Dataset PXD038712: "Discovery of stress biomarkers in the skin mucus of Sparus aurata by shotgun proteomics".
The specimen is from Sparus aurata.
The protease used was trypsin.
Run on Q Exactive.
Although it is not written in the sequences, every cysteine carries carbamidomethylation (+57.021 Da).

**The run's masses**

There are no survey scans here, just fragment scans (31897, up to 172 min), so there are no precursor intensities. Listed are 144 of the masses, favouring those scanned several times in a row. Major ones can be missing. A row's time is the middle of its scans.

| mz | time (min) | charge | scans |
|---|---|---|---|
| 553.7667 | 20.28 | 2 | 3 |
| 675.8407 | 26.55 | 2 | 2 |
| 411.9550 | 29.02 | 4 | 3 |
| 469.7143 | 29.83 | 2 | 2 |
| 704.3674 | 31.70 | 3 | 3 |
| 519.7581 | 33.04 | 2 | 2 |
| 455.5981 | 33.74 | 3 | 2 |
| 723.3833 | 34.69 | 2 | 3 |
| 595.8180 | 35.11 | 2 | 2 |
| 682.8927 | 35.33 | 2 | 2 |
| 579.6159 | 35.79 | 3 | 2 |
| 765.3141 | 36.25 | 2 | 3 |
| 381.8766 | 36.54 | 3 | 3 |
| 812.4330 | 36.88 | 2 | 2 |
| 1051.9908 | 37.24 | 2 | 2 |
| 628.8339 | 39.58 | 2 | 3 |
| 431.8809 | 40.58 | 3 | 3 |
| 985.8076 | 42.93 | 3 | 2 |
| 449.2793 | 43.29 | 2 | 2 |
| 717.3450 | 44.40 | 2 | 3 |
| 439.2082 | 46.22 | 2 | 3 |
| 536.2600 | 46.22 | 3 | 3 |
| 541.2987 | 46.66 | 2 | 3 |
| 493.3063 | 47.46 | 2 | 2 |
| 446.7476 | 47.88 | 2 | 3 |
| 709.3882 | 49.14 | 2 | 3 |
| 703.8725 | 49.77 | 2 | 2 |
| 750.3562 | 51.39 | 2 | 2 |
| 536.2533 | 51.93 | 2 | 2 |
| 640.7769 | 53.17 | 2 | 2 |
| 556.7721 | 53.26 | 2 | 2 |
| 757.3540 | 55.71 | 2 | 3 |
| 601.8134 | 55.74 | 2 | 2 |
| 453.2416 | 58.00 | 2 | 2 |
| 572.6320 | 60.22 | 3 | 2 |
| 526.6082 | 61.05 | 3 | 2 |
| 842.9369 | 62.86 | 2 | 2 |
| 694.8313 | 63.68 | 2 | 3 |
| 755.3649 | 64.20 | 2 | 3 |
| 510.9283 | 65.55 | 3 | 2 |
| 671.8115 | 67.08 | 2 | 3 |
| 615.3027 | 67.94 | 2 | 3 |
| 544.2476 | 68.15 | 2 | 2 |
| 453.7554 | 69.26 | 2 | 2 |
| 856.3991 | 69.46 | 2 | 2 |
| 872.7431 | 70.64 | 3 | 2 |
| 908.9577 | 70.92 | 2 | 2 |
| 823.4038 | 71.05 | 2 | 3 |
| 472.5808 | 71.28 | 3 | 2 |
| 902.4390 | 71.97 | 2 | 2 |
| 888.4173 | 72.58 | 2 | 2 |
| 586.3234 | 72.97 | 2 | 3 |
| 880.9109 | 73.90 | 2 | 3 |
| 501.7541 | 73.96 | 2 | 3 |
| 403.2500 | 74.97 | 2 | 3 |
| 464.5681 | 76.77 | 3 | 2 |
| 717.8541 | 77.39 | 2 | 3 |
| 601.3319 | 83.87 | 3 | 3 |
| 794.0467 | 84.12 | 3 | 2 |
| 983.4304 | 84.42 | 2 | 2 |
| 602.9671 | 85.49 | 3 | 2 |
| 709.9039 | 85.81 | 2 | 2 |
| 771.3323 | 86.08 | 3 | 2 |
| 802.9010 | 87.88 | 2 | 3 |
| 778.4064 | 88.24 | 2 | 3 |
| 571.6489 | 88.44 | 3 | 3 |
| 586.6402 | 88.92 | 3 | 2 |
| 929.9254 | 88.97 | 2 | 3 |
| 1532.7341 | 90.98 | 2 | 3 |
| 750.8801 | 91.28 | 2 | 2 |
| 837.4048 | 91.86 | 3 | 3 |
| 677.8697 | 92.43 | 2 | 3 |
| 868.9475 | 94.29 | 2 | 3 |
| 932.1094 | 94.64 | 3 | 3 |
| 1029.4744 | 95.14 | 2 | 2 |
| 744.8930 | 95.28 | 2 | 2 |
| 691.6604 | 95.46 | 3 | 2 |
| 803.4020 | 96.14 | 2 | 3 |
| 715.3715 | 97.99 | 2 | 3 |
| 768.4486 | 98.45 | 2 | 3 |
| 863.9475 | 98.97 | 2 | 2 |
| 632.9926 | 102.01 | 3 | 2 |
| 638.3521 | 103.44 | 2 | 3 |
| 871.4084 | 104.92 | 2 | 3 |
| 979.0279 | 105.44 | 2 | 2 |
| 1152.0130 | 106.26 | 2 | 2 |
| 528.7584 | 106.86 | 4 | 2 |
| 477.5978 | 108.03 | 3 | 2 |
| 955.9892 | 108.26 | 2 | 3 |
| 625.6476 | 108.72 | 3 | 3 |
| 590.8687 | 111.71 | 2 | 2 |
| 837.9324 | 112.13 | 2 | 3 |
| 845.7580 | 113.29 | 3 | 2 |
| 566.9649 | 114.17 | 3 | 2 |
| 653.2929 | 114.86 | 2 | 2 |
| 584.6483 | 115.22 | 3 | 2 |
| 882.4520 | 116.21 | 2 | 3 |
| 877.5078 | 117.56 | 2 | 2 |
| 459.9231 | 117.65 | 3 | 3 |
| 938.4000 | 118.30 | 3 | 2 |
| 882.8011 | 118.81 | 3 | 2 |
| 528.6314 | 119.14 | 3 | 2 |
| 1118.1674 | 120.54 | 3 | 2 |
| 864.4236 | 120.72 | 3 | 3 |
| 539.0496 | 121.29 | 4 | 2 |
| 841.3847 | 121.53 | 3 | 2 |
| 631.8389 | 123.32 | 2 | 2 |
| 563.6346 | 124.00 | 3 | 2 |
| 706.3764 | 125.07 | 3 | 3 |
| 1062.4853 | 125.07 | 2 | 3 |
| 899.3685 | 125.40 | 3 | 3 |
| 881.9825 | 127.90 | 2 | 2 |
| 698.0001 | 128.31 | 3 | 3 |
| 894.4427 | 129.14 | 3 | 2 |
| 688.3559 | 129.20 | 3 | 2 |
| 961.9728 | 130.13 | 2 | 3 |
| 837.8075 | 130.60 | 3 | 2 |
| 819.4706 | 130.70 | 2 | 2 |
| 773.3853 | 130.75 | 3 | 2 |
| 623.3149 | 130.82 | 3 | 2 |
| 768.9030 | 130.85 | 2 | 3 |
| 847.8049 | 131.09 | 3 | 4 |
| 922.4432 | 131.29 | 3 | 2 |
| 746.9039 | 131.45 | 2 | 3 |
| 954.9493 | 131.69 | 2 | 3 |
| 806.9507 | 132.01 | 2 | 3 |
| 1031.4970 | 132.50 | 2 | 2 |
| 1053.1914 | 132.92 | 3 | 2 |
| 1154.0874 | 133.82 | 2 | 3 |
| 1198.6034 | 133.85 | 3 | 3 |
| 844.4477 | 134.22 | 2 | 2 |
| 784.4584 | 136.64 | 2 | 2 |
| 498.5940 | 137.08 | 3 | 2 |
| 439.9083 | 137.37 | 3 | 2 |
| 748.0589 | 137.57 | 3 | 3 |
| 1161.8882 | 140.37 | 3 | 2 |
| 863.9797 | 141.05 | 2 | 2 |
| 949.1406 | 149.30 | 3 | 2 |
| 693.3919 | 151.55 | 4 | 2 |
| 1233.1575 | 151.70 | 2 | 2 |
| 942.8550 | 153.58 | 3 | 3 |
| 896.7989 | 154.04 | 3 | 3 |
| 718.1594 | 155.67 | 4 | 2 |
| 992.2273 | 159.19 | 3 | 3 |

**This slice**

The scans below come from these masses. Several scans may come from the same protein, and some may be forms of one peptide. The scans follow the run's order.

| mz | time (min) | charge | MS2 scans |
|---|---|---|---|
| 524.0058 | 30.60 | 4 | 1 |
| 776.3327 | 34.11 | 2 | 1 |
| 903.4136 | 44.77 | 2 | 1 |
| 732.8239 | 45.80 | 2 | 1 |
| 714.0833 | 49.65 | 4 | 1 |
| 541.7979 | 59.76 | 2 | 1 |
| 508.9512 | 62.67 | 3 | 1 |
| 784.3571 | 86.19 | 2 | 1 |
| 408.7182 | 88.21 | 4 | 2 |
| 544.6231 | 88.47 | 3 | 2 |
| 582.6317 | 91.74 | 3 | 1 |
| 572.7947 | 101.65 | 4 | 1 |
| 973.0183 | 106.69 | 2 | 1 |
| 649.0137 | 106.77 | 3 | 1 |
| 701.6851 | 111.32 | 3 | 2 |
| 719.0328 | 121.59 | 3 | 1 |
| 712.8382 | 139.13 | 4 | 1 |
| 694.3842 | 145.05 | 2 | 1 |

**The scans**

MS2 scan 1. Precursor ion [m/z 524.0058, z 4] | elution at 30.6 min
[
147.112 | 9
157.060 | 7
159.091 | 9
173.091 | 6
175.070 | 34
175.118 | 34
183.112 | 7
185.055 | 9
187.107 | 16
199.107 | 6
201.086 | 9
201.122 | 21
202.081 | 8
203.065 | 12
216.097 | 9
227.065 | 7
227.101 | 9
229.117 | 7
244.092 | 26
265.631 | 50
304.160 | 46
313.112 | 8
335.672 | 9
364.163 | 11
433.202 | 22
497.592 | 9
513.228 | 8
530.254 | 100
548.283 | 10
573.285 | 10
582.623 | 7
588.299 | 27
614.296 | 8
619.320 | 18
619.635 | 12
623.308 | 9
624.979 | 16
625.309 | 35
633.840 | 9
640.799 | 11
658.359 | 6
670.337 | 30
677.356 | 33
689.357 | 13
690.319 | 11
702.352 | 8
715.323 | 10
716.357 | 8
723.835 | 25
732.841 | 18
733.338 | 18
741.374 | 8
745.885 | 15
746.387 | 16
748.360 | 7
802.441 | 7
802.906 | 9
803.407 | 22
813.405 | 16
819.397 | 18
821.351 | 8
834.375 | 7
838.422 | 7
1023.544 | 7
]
Candidates:
1. DSQSANHSSRPLPSVPEER (prob. 0.99)
From: non-specific serine/threonine protein kinase (PAK2, A0A671VHY9)
Matched peaks: 175.070 [a2]; 175.118 [y1]; 185.055 [b2-H2O]; 187.107 [int SV]; 199.107 [int PE-CO]; 203.065 [b2]; 216.097 [int SQ]; 227.101 [int PE]; 265.631 [y4^2+]; 304.160 [y2]; 313.112 [b3-H2O]; 433.202 [y3]; 497.592 [y13^3+]; 513.228 [y4-NH3]; 530.254 [y4]; 588.299 [y16^3+]; 633.840 [y11^2+]; 640.799 [b12^2+]; 677.356 [y12^2+]; 716.357 [y6]; 723.835 [b14-H2O^2+]; 732.841 [b14^2+]; 733.338 [b14^2+ 13C]; 745.885 [y13^2+]; 746.387 [y13^2+ 13C]; 802.906 [y14^2+]; 813.405 [y7]; 838.422 [y15^2+]; 1023.544 [y9]

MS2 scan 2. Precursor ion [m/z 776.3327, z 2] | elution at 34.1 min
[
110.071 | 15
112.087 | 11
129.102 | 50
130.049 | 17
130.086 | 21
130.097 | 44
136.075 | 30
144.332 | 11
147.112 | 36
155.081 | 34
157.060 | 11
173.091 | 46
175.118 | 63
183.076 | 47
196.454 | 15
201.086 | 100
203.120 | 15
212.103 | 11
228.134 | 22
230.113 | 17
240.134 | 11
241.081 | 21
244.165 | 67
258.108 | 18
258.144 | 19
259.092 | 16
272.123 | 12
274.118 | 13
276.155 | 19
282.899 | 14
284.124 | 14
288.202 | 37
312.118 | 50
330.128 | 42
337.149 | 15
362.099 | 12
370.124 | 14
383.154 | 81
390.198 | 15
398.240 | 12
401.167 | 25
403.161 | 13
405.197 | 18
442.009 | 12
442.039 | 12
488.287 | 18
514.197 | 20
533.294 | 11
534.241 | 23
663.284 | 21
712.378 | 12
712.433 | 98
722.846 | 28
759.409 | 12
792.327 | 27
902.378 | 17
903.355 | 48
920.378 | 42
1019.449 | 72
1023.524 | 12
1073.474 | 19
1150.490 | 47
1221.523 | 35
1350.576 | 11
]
Candidates:
1. EAEAMVQEEEEEK as its M+1 isotope (prob. 0.99)
From: Protein phosphatase 4, regulatory subunit 2b (ppp4r2b, A0A671XH26)
Matched peaks: 129.102 [y1-H2O]; 130.086 [y1-NH3]; 147.112 [y1]; 173.091 [a2]; 183.076 [b2-H2O]; 201.086 [b2]; 228.134 [int VQ]; 230.113 [int QE-CO]; 241.081 [int EE-H2O]; 258.108 [int QE]; 258.144 [y2-H2O]; 259.092 [int EE]; 272.123 [int AEA]; 276.155 [y2]; 312.118 [b3-H2O]; 330.128 [b3]; 383.154 [b4-H2O]; 401.167 [b4]; 403.161 [int AEAM]; 405.197 [y3]; 514.197 [b5-H2O]; 534.241 [y4]; 663.284 [y5]; 792.327 [y6]; 902.378 [y7-H2O]; 903.355 [y7-NH3]; 920.378 [y7]; 1019.449 [y8]; 1150.490 [y9]; 1221.523 [y10]; 1350.576 [y11]

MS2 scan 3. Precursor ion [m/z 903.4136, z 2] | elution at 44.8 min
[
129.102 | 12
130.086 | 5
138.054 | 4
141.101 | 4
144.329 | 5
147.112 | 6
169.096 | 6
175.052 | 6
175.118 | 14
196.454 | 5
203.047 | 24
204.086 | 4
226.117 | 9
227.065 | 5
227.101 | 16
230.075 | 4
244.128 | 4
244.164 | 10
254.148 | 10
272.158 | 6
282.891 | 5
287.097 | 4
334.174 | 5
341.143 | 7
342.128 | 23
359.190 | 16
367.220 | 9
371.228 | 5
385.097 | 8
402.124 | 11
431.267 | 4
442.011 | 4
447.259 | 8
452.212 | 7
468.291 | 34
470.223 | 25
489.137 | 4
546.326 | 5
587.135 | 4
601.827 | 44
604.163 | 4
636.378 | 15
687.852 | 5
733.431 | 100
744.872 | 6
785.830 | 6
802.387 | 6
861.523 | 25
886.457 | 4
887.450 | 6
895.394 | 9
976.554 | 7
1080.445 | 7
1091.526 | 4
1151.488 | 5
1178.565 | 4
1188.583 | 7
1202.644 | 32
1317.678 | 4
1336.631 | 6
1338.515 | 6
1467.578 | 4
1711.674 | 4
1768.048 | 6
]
Candidates:
1. (ac)-CDNGDPEDKPPAPPVR (prob. 0.99)
From: a variant or close relative of non-specific serine/threonine protein kinase (PAK2, A0A671VHY9)
Matched peaks: 141.101 [int PA-CO]; 169.096 [int PA]; 175.052 [a1]; 175.118 [y1]; 203.047 [b1]; 227.101 [int PE]; 230.075 [int DN]; 244.128 [int DK]; 287.097 [int DNG]; 342.128 [int DPE]; 402.124 [int DNGD]; 431.267 [y8^2+]; 468.291 [y4]; 470.223 [int PEDK]; 489.137 [b4]; 587.135 [b5-NH3]; 601.827 [y11^2+]; 604.163 [b5]; 636.378 [y6]; 687.852 [y13^2+]; 733.431 [y7]; 744.872 [y14^2+]; 802.387 [y15^2+]; 861.523 [y8]; 976.554 [y9]; 1202.644 [y11]; 1317.678 [y12]; 1338.515 [b12]

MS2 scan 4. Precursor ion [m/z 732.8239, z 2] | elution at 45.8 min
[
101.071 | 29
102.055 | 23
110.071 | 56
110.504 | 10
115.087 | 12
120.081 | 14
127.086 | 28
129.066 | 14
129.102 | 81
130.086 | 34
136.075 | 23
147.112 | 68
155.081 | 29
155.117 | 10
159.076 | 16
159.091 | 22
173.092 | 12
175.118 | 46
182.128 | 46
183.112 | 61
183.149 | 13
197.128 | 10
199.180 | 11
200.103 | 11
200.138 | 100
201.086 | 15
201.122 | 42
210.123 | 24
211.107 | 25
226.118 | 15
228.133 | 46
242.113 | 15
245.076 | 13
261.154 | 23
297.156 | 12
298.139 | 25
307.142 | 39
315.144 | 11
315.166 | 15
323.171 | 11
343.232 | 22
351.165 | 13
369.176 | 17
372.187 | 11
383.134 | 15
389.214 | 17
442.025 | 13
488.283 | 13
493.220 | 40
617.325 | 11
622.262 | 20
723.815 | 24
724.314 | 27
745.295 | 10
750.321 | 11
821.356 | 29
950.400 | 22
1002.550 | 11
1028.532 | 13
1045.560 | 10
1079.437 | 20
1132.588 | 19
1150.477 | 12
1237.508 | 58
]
Candidates:
1. QVSAEEAQEWCK (prob. 0.99)
From: small monomeric GTPase (RAB9A, A0A671WD21)
Matched peaks: 101.071 [a1]; 102.055 [imm. E]; 129.102 [y1-H2O]; 130.086 [y1-NH3]; 147.112 [y1]; 159.076 [int SA]; 159.091 [imm. W]; 173.092 [int AE-CO]; 200.103 [int AQ]; 200.138 [a2]; 201.086 [int AE]; 210.123 [b2-H2O]; 211.107 [b2-NH3]; 228.133 [b2]; 297.156 [b3-H2O]; 298.139 [b3-NH3]; 307.142 [y2]; 315.166 [b3]; 369.176 [b4-NH3]; 493.220 [y3]; 622.262 [y4]; 723.815 [precursor-H2O^2+]; 724.314 [precursor-NH3^2+]; 750.321 [y5]; 821.356 [y6]; 950.400 [y7]; 1079.437 [y8]; 1150.477 [y9]; 1237.508 [y10]

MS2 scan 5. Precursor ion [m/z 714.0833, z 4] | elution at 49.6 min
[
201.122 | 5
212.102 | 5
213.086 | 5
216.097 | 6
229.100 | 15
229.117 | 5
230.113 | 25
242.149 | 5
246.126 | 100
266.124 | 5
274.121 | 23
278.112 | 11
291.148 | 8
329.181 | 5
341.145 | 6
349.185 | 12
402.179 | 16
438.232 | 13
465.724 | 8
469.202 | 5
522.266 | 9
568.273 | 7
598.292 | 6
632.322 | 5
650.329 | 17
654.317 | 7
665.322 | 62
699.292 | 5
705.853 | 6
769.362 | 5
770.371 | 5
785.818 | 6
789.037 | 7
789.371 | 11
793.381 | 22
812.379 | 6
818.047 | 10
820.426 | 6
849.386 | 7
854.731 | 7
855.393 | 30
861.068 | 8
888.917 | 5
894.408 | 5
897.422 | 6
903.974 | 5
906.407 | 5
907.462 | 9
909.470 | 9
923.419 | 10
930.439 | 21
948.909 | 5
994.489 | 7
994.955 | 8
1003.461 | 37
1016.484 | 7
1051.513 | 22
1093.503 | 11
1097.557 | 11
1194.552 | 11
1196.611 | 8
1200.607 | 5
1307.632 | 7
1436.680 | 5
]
Candidates:
1. CLQSSSGKPDQQTELTYHQPYTER (prob. 0.99)
From: Inositol polyphosphate-1-phosphatase (INPP1, A0A671U2H8)
Matched peaks: 212.102 [int QT-H2O]; 213.086 [int PD]; 216.097 [int QS]; 230.113 [int QT]; 242.149 [int LQ]; 246.126 [a2]; 266.124 [int HQ]; 274.121 [b2]; 329.181 [int LQS]; 341.145 [int PDQ]; 402.179 [b3]; 465.724 [y7^2+]; 469.202 [int PDQQ]; 568.273 [y4]; 654.317 [y10^2+]; 665.322 [y5]; 699.292 [int PDQQTE]; 769.362 [y12^2+]; 789.037 [y20^3+]; 789.371 [y20^3+ 13C]; 793.381 [y6]; 818.047 [y21^3+]; 888.917 [y14-NH3^2+]; 897.422 [y14^2+]; 930.439 [y7]; 994.955 [y16-NH3^2+]; 1003.461 [y16^2+]; 1093.503 [y8]; 1194.552 [y9]; 1307.632 [y10]; 1436.680 [y11]

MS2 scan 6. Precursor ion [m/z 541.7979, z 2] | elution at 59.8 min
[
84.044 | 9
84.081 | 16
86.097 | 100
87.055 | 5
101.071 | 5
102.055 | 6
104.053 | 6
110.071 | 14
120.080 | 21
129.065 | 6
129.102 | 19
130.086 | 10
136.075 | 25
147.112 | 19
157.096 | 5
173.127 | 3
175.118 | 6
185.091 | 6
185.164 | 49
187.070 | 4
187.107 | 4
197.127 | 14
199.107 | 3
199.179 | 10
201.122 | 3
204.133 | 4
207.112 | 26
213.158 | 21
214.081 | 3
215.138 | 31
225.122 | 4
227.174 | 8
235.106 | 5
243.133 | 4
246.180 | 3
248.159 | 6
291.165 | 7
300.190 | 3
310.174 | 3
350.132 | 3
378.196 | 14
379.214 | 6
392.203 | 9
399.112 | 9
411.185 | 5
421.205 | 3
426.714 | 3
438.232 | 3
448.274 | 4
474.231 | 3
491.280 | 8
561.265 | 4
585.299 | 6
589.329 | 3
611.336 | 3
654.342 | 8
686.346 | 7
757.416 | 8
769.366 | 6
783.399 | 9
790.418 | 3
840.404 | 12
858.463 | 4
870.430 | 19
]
Candidates:
1. IVSPTFQYK (prob. 0.99)
From: Caspase 7, apoptosis-related cysteine peptidase (CASP7, A0A671X276)
Matched peaks: 84.044 [imm. Q-NH3]; 84.081 [imm. K-NH3]; 86.097 [imm. L/I]; 101.071 [imm. Q]; 120.080 [imm. F]; 129.102 [y1-H2O]; 130.086 [y1-NH3]; 136.075 [imm. Y]; 147.112 [y1]; 157.096 [int SP-CO]; 185.091 [int SP]; 185.164 [a2]; 187.107 [int VS]; 199.107 [int PT]; 213.158 [b2]; 300.190 [b3]; 310.174 [y2]; 392.203 [y6^2+]; 421.205 [y3-NH3]; 426.714 [y7-H2O^2+]; 438.232 [y3]; 474.231 [int PTFQ]; 585.299 [y4]; 686.346 [y5]; 783.399 [y6]; 870.430 [y7]

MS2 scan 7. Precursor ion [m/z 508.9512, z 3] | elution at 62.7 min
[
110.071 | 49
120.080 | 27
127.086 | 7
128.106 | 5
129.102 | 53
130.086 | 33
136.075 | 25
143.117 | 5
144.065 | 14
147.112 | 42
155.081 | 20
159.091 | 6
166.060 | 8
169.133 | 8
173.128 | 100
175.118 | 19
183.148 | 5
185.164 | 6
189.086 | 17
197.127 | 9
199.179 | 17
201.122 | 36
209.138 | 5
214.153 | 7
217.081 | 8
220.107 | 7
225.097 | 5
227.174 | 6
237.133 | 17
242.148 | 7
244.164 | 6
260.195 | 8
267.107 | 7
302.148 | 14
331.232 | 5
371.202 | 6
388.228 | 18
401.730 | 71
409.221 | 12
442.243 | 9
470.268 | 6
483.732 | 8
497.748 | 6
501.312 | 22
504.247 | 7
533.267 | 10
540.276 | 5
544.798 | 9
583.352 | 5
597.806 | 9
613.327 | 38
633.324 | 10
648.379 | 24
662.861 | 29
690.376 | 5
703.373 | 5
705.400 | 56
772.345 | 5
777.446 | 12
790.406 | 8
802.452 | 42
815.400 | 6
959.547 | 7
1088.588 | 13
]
Candidates:
1. SIVHETERLEALK (prob. 0.99)
From: COP9 signalosome complex subunit 4 (COPS4, A0A671WM11)
Matched peaks: 110.071 [imm. H]; 129.102 [y1-H2O]; 130.086 [y1-NH3]; 147.112 [y1]; 173.128 [a2]; 201.122 [b2]; 260.195 [y2]; 331.232 [y3]; 409.221 [y10^3+]; 442.243 [y11^3+]; 470.268 [int RLEA]; 544.798 [y9^2+]; 597.806 [b10^2+]; 613.327 [y10^2+]; 633.324 [b11^2+]; 662.861 [y11^2+]; 959.547 [y8]; 1088.588 [y9]
Probably co-isolated: DTPGFIVNR (2+, m/z 509.77): 175.118 [y1]; 217.081 [b2]; 388.228 [y3]; 501.312 [y4]; 648.379 [y5]; 705.400 [y6]; 802.452 [y7]

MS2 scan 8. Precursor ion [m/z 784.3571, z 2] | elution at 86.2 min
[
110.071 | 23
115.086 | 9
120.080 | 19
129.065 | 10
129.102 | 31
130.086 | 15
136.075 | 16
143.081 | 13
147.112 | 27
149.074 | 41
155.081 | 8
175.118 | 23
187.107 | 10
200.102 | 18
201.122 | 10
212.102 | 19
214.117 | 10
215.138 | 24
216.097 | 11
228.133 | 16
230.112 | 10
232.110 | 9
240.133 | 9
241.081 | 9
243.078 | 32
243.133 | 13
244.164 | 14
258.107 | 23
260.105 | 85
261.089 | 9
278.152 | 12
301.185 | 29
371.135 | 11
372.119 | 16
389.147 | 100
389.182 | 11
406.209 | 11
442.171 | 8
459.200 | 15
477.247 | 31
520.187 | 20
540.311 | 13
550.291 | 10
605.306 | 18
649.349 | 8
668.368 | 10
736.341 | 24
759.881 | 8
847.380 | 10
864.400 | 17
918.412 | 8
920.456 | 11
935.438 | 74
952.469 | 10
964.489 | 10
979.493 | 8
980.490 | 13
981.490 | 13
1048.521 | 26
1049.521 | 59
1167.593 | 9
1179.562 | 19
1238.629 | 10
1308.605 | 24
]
Candidates:
1. MQEMIAQMQAQMK (prob. 0.99)
From: Zgc:63587 (zgc:63587, A0A671TJX2)
Matched peaks: 129.102 [y1-H2O]; 130.086 [y1-NH3]; 147.112 [y1]; 200.102 [int AQ]; 230.112 [int QE-CO]; 232.110 [a2]; 243.078 [b2-NH3]; 258.107 [int QE]; 260.105 [b2]; 261.089 [int EM]; 278.152 [y2]; 371.135 [b3-H2O]; 372.119 [b3-NH3]; 389.147 [b3]; 389.182 [y3-NH3]; 406.209 [y3]; 459.200 [int AQMQ]; 477.247 [y4]; 520.187 [b4]; 605.306 [y5]; 736.341 [y6]; 847.380 [y7-NH3]; 864.400 [y7]; 918.412 [y8-NH3]; 935.438 [y8]; 1048.521 [y9]; 1179.562 [y10]; 1308.605 [y11]

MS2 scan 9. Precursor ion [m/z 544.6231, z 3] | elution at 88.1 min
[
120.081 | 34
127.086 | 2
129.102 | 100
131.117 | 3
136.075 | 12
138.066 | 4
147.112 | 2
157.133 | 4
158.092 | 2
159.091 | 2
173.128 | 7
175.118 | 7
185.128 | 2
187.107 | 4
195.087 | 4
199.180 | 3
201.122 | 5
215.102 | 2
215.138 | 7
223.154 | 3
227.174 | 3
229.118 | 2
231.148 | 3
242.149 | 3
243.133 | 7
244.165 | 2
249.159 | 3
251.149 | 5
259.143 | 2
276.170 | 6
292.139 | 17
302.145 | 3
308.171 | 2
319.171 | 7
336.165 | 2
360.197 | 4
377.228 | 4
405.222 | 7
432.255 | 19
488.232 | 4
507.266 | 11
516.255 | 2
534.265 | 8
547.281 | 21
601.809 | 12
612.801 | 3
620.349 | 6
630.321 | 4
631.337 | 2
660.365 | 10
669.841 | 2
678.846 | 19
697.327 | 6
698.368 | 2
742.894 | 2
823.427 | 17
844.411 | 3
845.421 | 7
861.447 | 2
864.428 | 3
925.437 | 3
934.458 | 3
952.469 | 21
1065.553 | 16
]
Candidates:
1. FKPGHLEYIDISGR (prob. 0.99)
From: Glutaredoxin (thioltransferase) (GLRX, A0A671U4I7)
Matched peaks: 120.081 [imm. F]; 136.075 [imm. Y]; 158.092 [y1-NH3]; 173.128 [int IS-CO]; 175.118 [y1]; 195.087 [int GH]; 201.122 [int IS]; 215.138 [int LE-CO]; 223.154 [int HL-CO]; 229.118 [int ID]; 243.133 [int LE]; 251.149 [int HL]; 259.143 [b2-NH3]; 276.170 [b2]; 292.139 [int PGH]; 302.145 [y3-NH3]; 308.171 [int GHL]; 319.171 [y3]; 405.222 [int PGHL]; 432.255 [y4]; 534.265 [int PGHLE]; 547.281 [y5]; 601.809 [y10^2+]; 630.321 [y11^2+]; 660.365 [y6]; 669.841 [y12-H2O^2+]; 678.846 [y12^2+]; 697.327 [int PGHLEY]; 742.894 [y13^2+]; 823.427 [y7]; 934.458 [y8-H2O]; 952.469 [y8]; 1065.553 [y9]

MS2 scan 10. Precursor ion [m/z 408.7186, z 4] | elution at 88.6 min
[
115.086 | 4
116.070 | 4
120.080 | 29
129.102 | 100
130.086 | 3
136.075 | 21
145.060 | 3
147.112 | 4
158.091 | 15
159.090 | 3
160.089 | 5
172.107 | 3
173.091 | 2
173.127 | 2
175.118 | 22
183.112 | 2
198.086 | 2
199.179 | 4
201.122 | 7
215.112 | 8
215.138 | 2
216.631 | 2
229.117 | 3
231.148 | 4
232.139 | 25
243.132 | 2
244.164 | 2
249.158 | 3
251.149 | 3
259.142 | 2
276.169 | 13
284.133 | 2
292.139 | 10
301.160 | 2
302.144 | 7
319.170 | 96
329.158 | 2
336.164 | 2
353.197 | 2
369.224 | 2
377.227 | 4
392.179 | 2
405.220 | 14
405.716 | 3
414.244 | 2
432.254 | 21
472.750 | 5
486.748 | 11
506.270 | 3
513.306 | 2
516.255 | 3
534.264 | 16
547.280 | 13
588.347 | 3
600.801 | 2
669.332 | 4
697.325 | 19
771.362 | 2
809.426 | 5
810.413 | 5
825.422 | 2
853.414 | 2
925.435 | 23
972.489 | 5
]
The same neutral mass as scan 9, in a different charge state. Recurring here: that scan's b2, y1, y3, y4 and y5.
Candidates:
1. FKPGHLEYIDISGR (prob. 0.98)
From: Glutaredoxin (thioltransferase) (GLRX, A0A671U4I7)
Matched peaks: 120.080 [imm. F]; 136.075 [imm. Y]; 145.060 [int SG]; 158.091 [y1-NH3]; 160.089 [y3^2+]; 173.127 [int IS-CO]; 175.118 [y1]; 183.112 [int IS-H2O]; 201.122 [int IS]; 215.112 [y2-NH3]; 215.138 [int LE-CO]; 216.631 [y4^2+]; 229.117 [int ID]; 232.139 [y2]; 243.132 [int LE]; 251.149 [int HL]; 259.142 [b2-NH3]; 276.169 [b2]; 292.139 [int PGH]; 301.160 [y3-H2O]; 302.144 [y3-NH3]; 319.170 [y3]; 392.179 [int YID]; 405.220 [b7^2+]; 414.244 [y4-H2O]; 432.254 [y4]; 486.748 [b8^2+]; 534.264 [int PGHLE]; 547.280 [y5]; 600.801 [b10^2+]; 697.325 [int PGHLEY]; 809.426 [b7]; 972.489 [b8]

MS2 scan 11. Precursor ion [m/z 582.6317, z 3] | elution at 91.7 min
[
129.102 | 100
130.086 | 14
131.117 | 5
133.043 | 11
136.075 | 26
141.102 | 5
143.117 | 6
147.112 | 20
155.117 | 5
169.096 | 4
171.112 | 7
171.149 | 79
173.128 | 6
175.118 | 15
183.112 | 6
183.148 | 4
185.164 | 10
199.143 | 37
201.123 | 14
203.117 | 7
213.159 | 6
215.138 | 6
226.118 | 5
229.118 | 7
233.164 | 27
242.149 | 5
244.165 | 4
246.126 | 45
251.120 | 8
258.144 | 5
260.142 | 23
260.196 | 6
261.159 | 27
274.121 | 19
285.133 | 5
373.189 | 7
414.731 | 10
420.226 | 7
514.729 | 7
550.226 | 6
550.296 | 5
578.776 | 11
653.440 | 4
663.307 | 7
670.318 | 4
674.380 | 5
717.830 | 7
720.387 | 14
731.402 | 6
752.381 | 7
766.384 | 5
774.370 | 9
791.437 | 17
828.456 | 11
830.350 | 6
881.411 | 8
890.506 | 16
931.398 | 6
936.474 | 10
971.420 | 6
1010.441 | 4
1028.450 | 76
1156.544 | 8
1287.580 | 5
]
Candidates:
1. VVLFMKPTCSYCIK (prob. 0.99)
From: Glutaredoxin (thioltransferase) (GLRX, A0A671U4I7)
Matched peaks: 129.102 [y1-H2O]; 130.086 [y1-NH3]; 133.043 [imm. C(cam)]; 136.075 [imm. Y]; 147.112 [y1]; 171.149 [a2]; 199.143 [b2]; 260.196 [y2]; 420.226 [y3]; 514.729 [y8^2+]; 578.776 [y9^2+]; 670.318 [y5]; 717.830 [y11^2+]; 774.370 [y12^2+]; 830.350 [y6]; 931.398 [y7]; 1010.441 [y8-H2O]; 1028.450 [y8]; 1156.544 [y9]; 1287.580 [y10]

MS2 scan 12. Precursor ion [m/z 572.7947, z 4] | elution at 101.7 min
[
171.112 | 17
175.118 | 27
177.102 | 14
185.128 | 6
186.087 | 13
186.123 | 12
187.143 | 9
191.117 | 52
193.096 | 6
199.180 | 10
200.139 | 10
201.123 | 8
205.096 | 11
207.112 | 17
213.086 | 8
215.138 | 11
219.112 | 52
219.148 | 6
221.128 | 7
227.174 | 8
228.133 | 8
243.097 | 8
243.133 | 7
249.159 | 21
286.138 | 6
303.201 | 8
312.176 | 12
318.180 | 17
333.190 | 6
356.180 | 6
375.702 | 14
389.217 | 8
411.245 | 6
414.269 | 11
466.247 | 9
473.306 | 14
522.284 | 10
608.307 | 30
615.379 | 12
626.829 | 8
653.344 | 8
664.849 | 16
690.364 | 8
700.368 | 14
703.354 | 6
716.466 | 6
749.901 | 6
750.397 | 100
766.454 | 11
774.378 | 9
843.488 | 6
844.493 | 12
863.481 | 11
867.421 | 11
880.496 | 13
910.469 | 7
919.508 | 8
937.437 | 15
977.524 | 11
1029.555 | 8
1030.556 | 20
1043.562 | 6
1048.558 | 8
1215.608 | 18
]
Candidates:
1. GKFPDATGYVGFANLPNQVHR (prob. 0.99)
From: Zgc:63587 (zgc:63587, A0A671TJX2)
Matched peaks: 175.118 [y1]; 186.123 [b2]; 207.112 [b4-NH3^2+]; 312.176 [y2]; 333.190 [b3]; 375.702 [y6^2+]; 411.245 [y3]; 626.829 [y11^2+]; 653.344 [y5]; 750.397 [y6]; 774.378 [b8]; 863.481 [y7]; 937.437 [b9]; 977.524 [y8]; 1048.558 [y9]

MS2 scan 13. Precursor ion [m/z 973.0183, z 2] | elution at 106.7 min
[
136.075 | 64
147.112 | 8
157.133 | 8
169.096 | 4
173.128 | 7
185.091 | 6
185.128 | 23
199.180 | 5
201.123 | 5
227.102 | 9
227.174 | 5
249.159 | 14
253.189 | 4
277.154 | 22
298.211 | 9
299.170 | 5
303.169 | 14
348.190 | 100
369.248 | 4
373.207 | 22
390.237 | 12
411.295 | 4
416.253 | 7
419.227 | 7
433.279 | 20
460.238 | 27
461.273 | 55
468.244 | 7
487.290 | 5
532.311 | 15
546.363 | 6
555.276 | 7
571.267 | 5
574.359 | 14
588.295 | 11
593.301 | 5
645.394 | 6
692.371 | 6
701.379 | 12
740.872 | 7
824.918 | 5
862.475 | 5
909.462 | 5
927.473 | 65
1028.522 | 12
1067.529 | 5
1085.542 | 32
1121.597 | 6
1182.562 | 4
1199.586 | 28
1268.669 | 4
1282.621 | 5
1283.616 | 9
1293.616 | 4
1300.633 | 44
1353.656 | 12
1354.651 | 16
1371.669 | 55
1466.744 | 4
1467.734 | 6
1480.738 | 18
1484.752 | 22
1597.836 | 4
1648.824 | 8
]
Candidates:
1. ALYLIATNGTPELQSPEK (prob. 0.99)
From: non-specific serine/threonine protein kinase (PAK2, A0A671VHY9)
Matched peaks: 136.075 [imm. Y]; 147.112 [y1]; 157.133 [a2]; 185.091 [int SP]; 185.128 [b2]; 199.180 [int LI-CO]; 227.102 [int PE]; 227.174 [int LI]; 249.159 [int LY-CO]; 277.154 [int LY]; 298.211 [int LIA]; 348.190 [b3]; 373.207 [y3]; 390.237 [int LYL]; 433.279 [a4]; 460.238 [y4]; 461.273 [b4]; 468.244 [int PELQ]; 546.363 [a5]; 555.276 [int PELQS]; 571.267 [y5-NH3]; 574.359 [b5]; 588.295 [y5]; 645.394 [b6]; 701.379 [y6]; 909.462 [y8-H2O]; 927.473 [y8]; 1028.522 [y9]; 1067.529 [y10-H2O]; 1085.542 [y10]; 1182.562 [y11-NH3]; 1199.586 [y11]; 1282.621 [y12-H2O]; 1283.616 [y12-NH3]; 1300.633 [y12]; 1353.656 [y13-H2O]; 1354.651 [y13-NH3]; 1371.669 [y13]; 1466.744 [y14-H2O]; 1467.734 [y14-NH3]; 1484.752 [y14]; 1597.836 [y15]
Probably co-isolated: IGQPAPDFSATAVVNGQFK (2+, m/z 974.00): 299.170 [b3]; 593.301 [y5]; 692.371 [y6]; 862.475 [y8]; 1121.597 [y11]; 1480.738 [y14]; 1648.824 [y16]

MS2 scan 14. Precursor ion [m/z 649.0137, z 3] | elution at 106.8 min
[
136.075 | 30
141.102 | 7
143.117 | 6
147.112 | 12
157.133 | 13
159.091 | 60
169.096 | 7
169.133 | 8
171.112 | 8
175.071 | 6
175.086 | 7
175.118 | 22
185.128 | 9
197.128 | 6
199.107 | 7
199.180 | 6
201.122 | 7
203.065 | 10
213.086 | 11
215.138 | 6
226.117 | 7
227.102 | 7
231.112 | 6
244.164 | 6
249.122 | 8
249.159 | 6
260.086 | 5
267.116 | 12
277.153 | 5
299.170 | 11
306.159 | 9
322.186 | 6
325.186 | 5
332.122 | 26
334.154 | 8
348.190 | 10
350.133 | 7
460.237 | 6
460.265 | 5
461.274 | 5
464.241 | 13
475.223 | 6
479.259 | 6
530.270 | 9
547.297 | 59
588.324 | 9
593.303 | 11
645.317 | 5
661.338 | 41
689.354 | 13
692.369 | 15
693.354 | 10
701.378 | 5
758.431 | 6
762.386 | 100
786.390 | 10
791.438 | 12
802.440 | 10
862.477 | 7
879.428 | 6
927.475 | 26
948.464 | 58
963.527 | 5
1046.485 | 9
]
The same neutral mass as scan 13, in a different charge state and at about the same time. Shared peaks include that scan's b2, b3, b4, y1, y4, y6 and y8.
Candidates:
1. ALYLIATNGTPELQSPEK (prob. 0.90)
From: non-specific serine/threonine protein kinase (PAK2, A0A671VHY9)
Matched peaks: 136.075 [imm. Y]; 147.112 [y1]; 157.133 [a2]; 185.128 [b2]; 348.190 [b3]; 460.237 [y4]; 461.274 [b4]; 464.241 [y8^2+]; 701.378 [y6]; 927.475 [y8]

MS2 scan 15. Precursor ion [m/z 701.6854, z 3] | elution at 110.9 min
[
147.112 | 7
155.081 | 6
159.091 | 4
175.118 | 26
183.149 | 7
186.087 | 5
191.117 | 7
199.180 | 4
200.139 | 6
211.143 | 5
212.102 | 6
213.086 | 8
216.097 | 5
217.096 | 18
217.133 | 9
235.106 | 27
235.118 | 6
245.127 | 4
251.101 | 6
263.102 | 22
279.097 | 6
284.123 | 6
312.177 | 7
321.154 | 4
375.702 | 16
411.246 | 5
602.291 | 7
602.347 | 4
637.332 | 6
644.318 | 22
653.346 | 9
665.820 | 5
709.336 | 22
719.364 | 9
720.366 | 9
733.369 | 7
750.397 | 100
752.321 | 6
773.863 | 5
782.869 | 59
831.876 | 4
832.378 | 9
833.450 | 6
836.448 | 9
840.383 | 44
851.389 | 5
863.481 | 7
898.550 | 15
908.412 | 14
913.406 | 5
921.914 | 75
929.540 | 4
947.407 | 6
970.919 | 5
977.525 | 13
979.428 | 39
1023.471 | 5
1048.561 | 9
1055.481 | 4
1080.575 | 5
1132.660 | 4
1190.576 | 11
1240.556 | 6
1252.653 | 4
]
Relative to scan 12, the neutral mass is about 185.12 Da lighter. Recurring here: scan 12's y2, y3, y5, y6, y6^2+, y7, y8 and y9. Moved by the same mass: scan 12's b9 to 752.321 (b7 here).
Candidates:
1. FPDATGYVGFANLPNQVHR (prob. 0.99)
From: Zgc:63587 (zgc:63587, A0A671TJX2)
Matched peaks: 175.118 [y1]; 217.133 [a2]; 245.127 [b2]; 284.123 [int PDA]; 312.177 [y2]; 375.702 [y6^2+]; 411.246 [y3]; 653.346 [y5]; 733.369 [y6-NH3]; 750.397 [y6]; 752.321 [b7]; 851.389 [b8]; 863.481 [y7]; 908.412 [b9]; 977.525 [y8]; 1048.561 [y9]; 1055.481 [b10]; 1240.556 [b12]; 1252.653 [y11]

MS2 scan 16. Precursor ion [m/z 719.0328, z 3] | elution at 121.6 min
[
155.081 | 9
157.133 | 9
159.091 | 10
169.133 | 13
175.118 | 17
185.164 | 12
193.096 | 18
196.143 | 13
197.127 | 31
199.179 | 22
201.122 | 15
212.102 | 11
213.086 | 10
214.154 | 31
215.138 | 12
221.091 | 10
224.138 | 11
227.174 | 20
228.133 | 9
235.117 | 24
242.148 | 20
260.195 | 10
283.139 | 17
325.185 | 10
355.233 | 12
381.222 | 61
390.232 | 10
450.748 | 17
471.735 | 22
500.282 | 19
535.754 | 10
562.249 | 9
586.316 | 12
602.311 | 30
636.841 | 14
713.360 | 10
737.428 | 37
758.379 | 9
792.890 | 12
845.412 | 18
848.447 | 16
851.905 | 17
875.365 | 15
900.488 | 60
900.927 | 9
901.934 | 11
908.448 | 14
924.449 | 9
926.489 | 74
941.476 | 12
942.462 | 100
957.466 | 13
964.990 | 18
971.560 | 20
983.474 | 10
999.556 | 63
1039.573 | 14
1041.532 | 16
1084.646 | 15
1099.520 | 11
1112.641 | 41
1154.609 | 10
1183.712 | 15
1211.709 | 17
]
Candidates:
1. QLLTDFCTHLPNLPDATAK (prob. 0.90)
From: COP9 signalosome complex subunit 4 (COPS4, A0A671WM11)
Matched peaks: 201.122 [y2-NH3]; 214.154 [a2]; 224.138 [b2-H2O]; 242.148 [b2]; 325.185 [int LPN]; 355.233 [b3]; 390.232 [y4]; 602.311 [y6]; 713.360 [precursor-NH3^3+]; 792.890 [y14^2+]; 900.927 [y16^2+]; 926.489 [y9]; 957.466 [y17^2+]; 1039.573 [y10]
Probably co-isolated: LRLPAGEYVIVPSTFEPHK (3+, m/z 718.40): 381.222 [y3]; 737.428 [b7]; 758.379 [y6]; 845.412 [y7]; 900.488 [b8]; 942.462 [y8]; 999.556 [b9]; 1041.532 [y9]; 1112.641 [b10]; 1154.609 [y10]; 1211.709 [b11]

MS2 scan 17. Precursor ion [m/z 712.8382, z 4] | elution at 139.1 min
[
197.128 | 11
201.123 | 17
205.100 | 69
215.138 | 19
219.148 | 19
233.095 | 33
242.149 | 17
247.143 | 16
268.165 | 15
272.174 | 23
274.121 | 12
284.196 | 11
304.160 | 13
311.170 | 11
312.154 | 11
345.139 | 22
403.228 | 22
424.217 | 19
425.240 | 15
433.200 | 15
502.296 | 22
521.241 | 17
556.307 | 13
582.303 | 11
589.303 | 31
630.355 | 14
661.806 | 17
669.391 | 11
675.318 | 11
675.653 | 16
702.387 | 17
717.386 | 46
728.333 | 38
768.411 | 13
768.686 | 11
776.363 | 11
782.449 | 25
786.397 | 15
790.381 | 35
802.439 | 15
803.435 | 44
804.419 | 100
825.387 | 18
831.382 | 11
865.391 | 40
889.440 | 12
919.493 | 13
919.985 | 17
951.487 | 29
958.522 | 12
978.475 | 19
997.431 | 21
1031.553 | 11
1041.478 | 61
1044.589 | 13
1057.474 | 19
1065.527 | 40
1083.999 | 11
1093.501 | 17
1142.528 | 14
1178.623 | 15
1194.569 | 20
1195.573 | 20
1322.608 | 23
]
Candidates:
1. TMLVTHMQDLQEVTQDLHYENFR (prob. 0.90)
From: Zgc:63587 (zgc:63587, A0A671TJX2)
Matched peaks: 205.100 [a2]; 233.095 [b2]; 345.139 [int TQD]; 433.200 [y6^2+]; 661.806 [y10^2+]; 728.333 [y5]; 831.382 [y13-NH3^2+]; 865.391 [y6]; 978.475 [y7]; 1057.474 [b9]; 1093.501 [y8]; 1142.528 [b19^2+]; 1322.608 [y10]

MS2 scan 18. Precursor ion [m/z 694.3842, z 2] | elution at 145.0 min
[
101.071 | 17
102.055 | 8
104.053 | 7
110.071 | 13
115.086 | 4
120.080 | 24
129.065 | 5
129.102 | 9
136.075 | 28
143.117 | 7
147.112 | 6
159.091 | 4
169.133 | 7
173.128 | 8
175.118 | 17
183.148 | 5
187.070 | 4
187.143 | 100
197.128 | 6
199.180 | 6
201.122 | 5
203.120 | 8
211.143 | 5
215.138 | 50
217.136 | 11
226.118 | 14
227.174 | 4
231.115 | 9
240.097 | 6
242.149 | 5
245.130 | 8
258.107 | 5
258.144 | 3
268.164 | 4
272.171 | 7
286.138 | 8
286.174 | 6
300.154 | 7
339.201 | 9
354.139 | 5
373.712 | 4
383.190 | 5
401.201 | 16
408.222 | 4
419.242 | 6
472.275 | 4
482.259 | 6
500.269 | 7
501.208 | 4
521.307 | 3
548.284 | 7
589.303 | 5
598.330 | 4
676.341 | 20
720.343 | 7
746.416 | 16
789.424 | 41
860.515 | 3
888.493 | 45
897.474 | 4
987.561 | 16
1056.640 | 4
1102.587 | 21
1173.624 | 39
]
Candidates:
1. TLADVVIQEMIR (prob. 0.99)
From: Inositol polyphosphate-1-phosphatase (INPP1, A0A671U2H8)
Matched peaks: 101.071 [imm. Q]; 102.055 [imm. E]; 104.053 [imm. M]; 175.118 [y1]; 187.070 [int AD]; 187.143 [a2]; 197.128 [b2-H2O]; 215.138 [b2]; 217.136 [int MI-CO]; 240.097 [int QE-H2O]; 242.149 [int IQ]; 245.130 [int MI]; 258.107 [int QE]; 268.164 [b3-H2O]; 286.138 [int ADV]; 286.174 [b3]; 300.154 [int LAD]; 383.190 [b4-H2O]; 401.201 [b4]; 419.242 [y3]; 472.275 [a5]; 482.259 [b5-H2O]; 500.269 [b5]; 548.284 [y4]; 676.341 [y5]; 789.424 [y6]; 888.493 [y7]; 987.561 [y8]; 1102.587 [y9]; 1173.624 [y10]

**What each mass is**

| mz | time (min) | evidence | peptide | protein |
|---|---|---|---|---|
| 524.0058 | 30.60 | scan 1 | DSQSANHSSRPLPSVPEER | PAK2 |
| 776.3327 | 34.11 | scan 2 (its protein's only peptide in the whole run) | EAEAMVQEEEEEK as its M+1 isotope | ppp4r2b (rests on one peptide) |
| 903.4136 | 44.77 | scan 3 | (ac)-CDNGDPEDKPPAPPVR | a variant or close relative of PAK2 |
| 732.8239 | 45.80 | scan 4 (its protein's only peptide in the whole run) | QVSAEEAQEWCK | RAB9A (rests on one peptide) |
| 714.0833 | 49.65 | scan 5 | CLQSSSGKPDQQTELTYHQPYTER | INPP1 |
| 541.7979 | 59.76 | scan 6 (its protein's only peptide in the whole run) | IVSPTFQYK | CASP7 (rests on one peptide) |
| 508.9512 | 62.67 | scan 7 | SIVHETERLEALK | COPS4 |
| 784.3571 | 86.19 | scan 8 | MQEMIAQMQAQMK | Zgc:63587 (A0A671TJX2) |
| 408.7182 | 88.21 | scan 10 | FKPGHLEYIDISGR | GLRX |
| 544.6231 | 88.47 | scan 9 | FKPGHLEYIDISGR | GLRX |
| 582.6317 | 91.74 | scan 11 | VVLFMKPTCSYCIK | GLRX |
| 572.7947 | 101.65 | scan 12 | GKFPDATGYVGFANLPNQVHR | Zgc:63587 (A0A671TJX2) |
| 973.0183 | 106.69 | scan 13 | ALYLIATNGTPELQSPEK | PAK2 |
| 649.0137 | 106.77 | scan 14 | ALYLIATNGTPELQSPEK | PAK2 |
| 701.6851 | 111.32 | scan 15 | FPDATGYVGFANLPNQVHR | Zgc:63587 (A0A671TJX2) |
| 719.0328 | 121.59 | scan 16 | QLLTDFCTHLPNLPDATAK | COPS4 |
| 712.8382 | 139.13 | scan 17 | TMLVTHMQDLQEVTQDLHYENFR | Zgc:63587 (A0A671TJX2) |
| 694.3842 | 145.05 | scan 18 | TLADVVIQEMIR | INPP1 |

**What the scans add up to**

- Scans 1, 3, 13 and 14: 3 peptides of non-specific serine/threonine protein kinase (PAK2, A0A671VHY9) or of its close relatives.
- Scans 5 and 18: 2 peptides of Inositol polyphosphate-1-phosphatase (INPP1, A0A671U2H8). These scans cover residues 51-62 and 322-345 of its 377 residues.
- Scans 7 and 16: 2 peptides of COP9 signalosome complex subunit 4 (COPS4, A0A671WM11). These scans cover residues 64-82 and 215-227 of its 406 residues.
- Scans 8, 12, 15 and 17: 4 peptides of Zgc:63587 (zgc:63587, A0A671TJX2). These scans cover residues 8-28, 277-299 and 331-343 of its 348 residues.
- Scans 9, 10 and 11: 2 peptides of Glutaredoxin (thioltransferase) (GLRX, A0A671U4I7). These scans cover residues 15-28 and 38-51 of its 106 residues.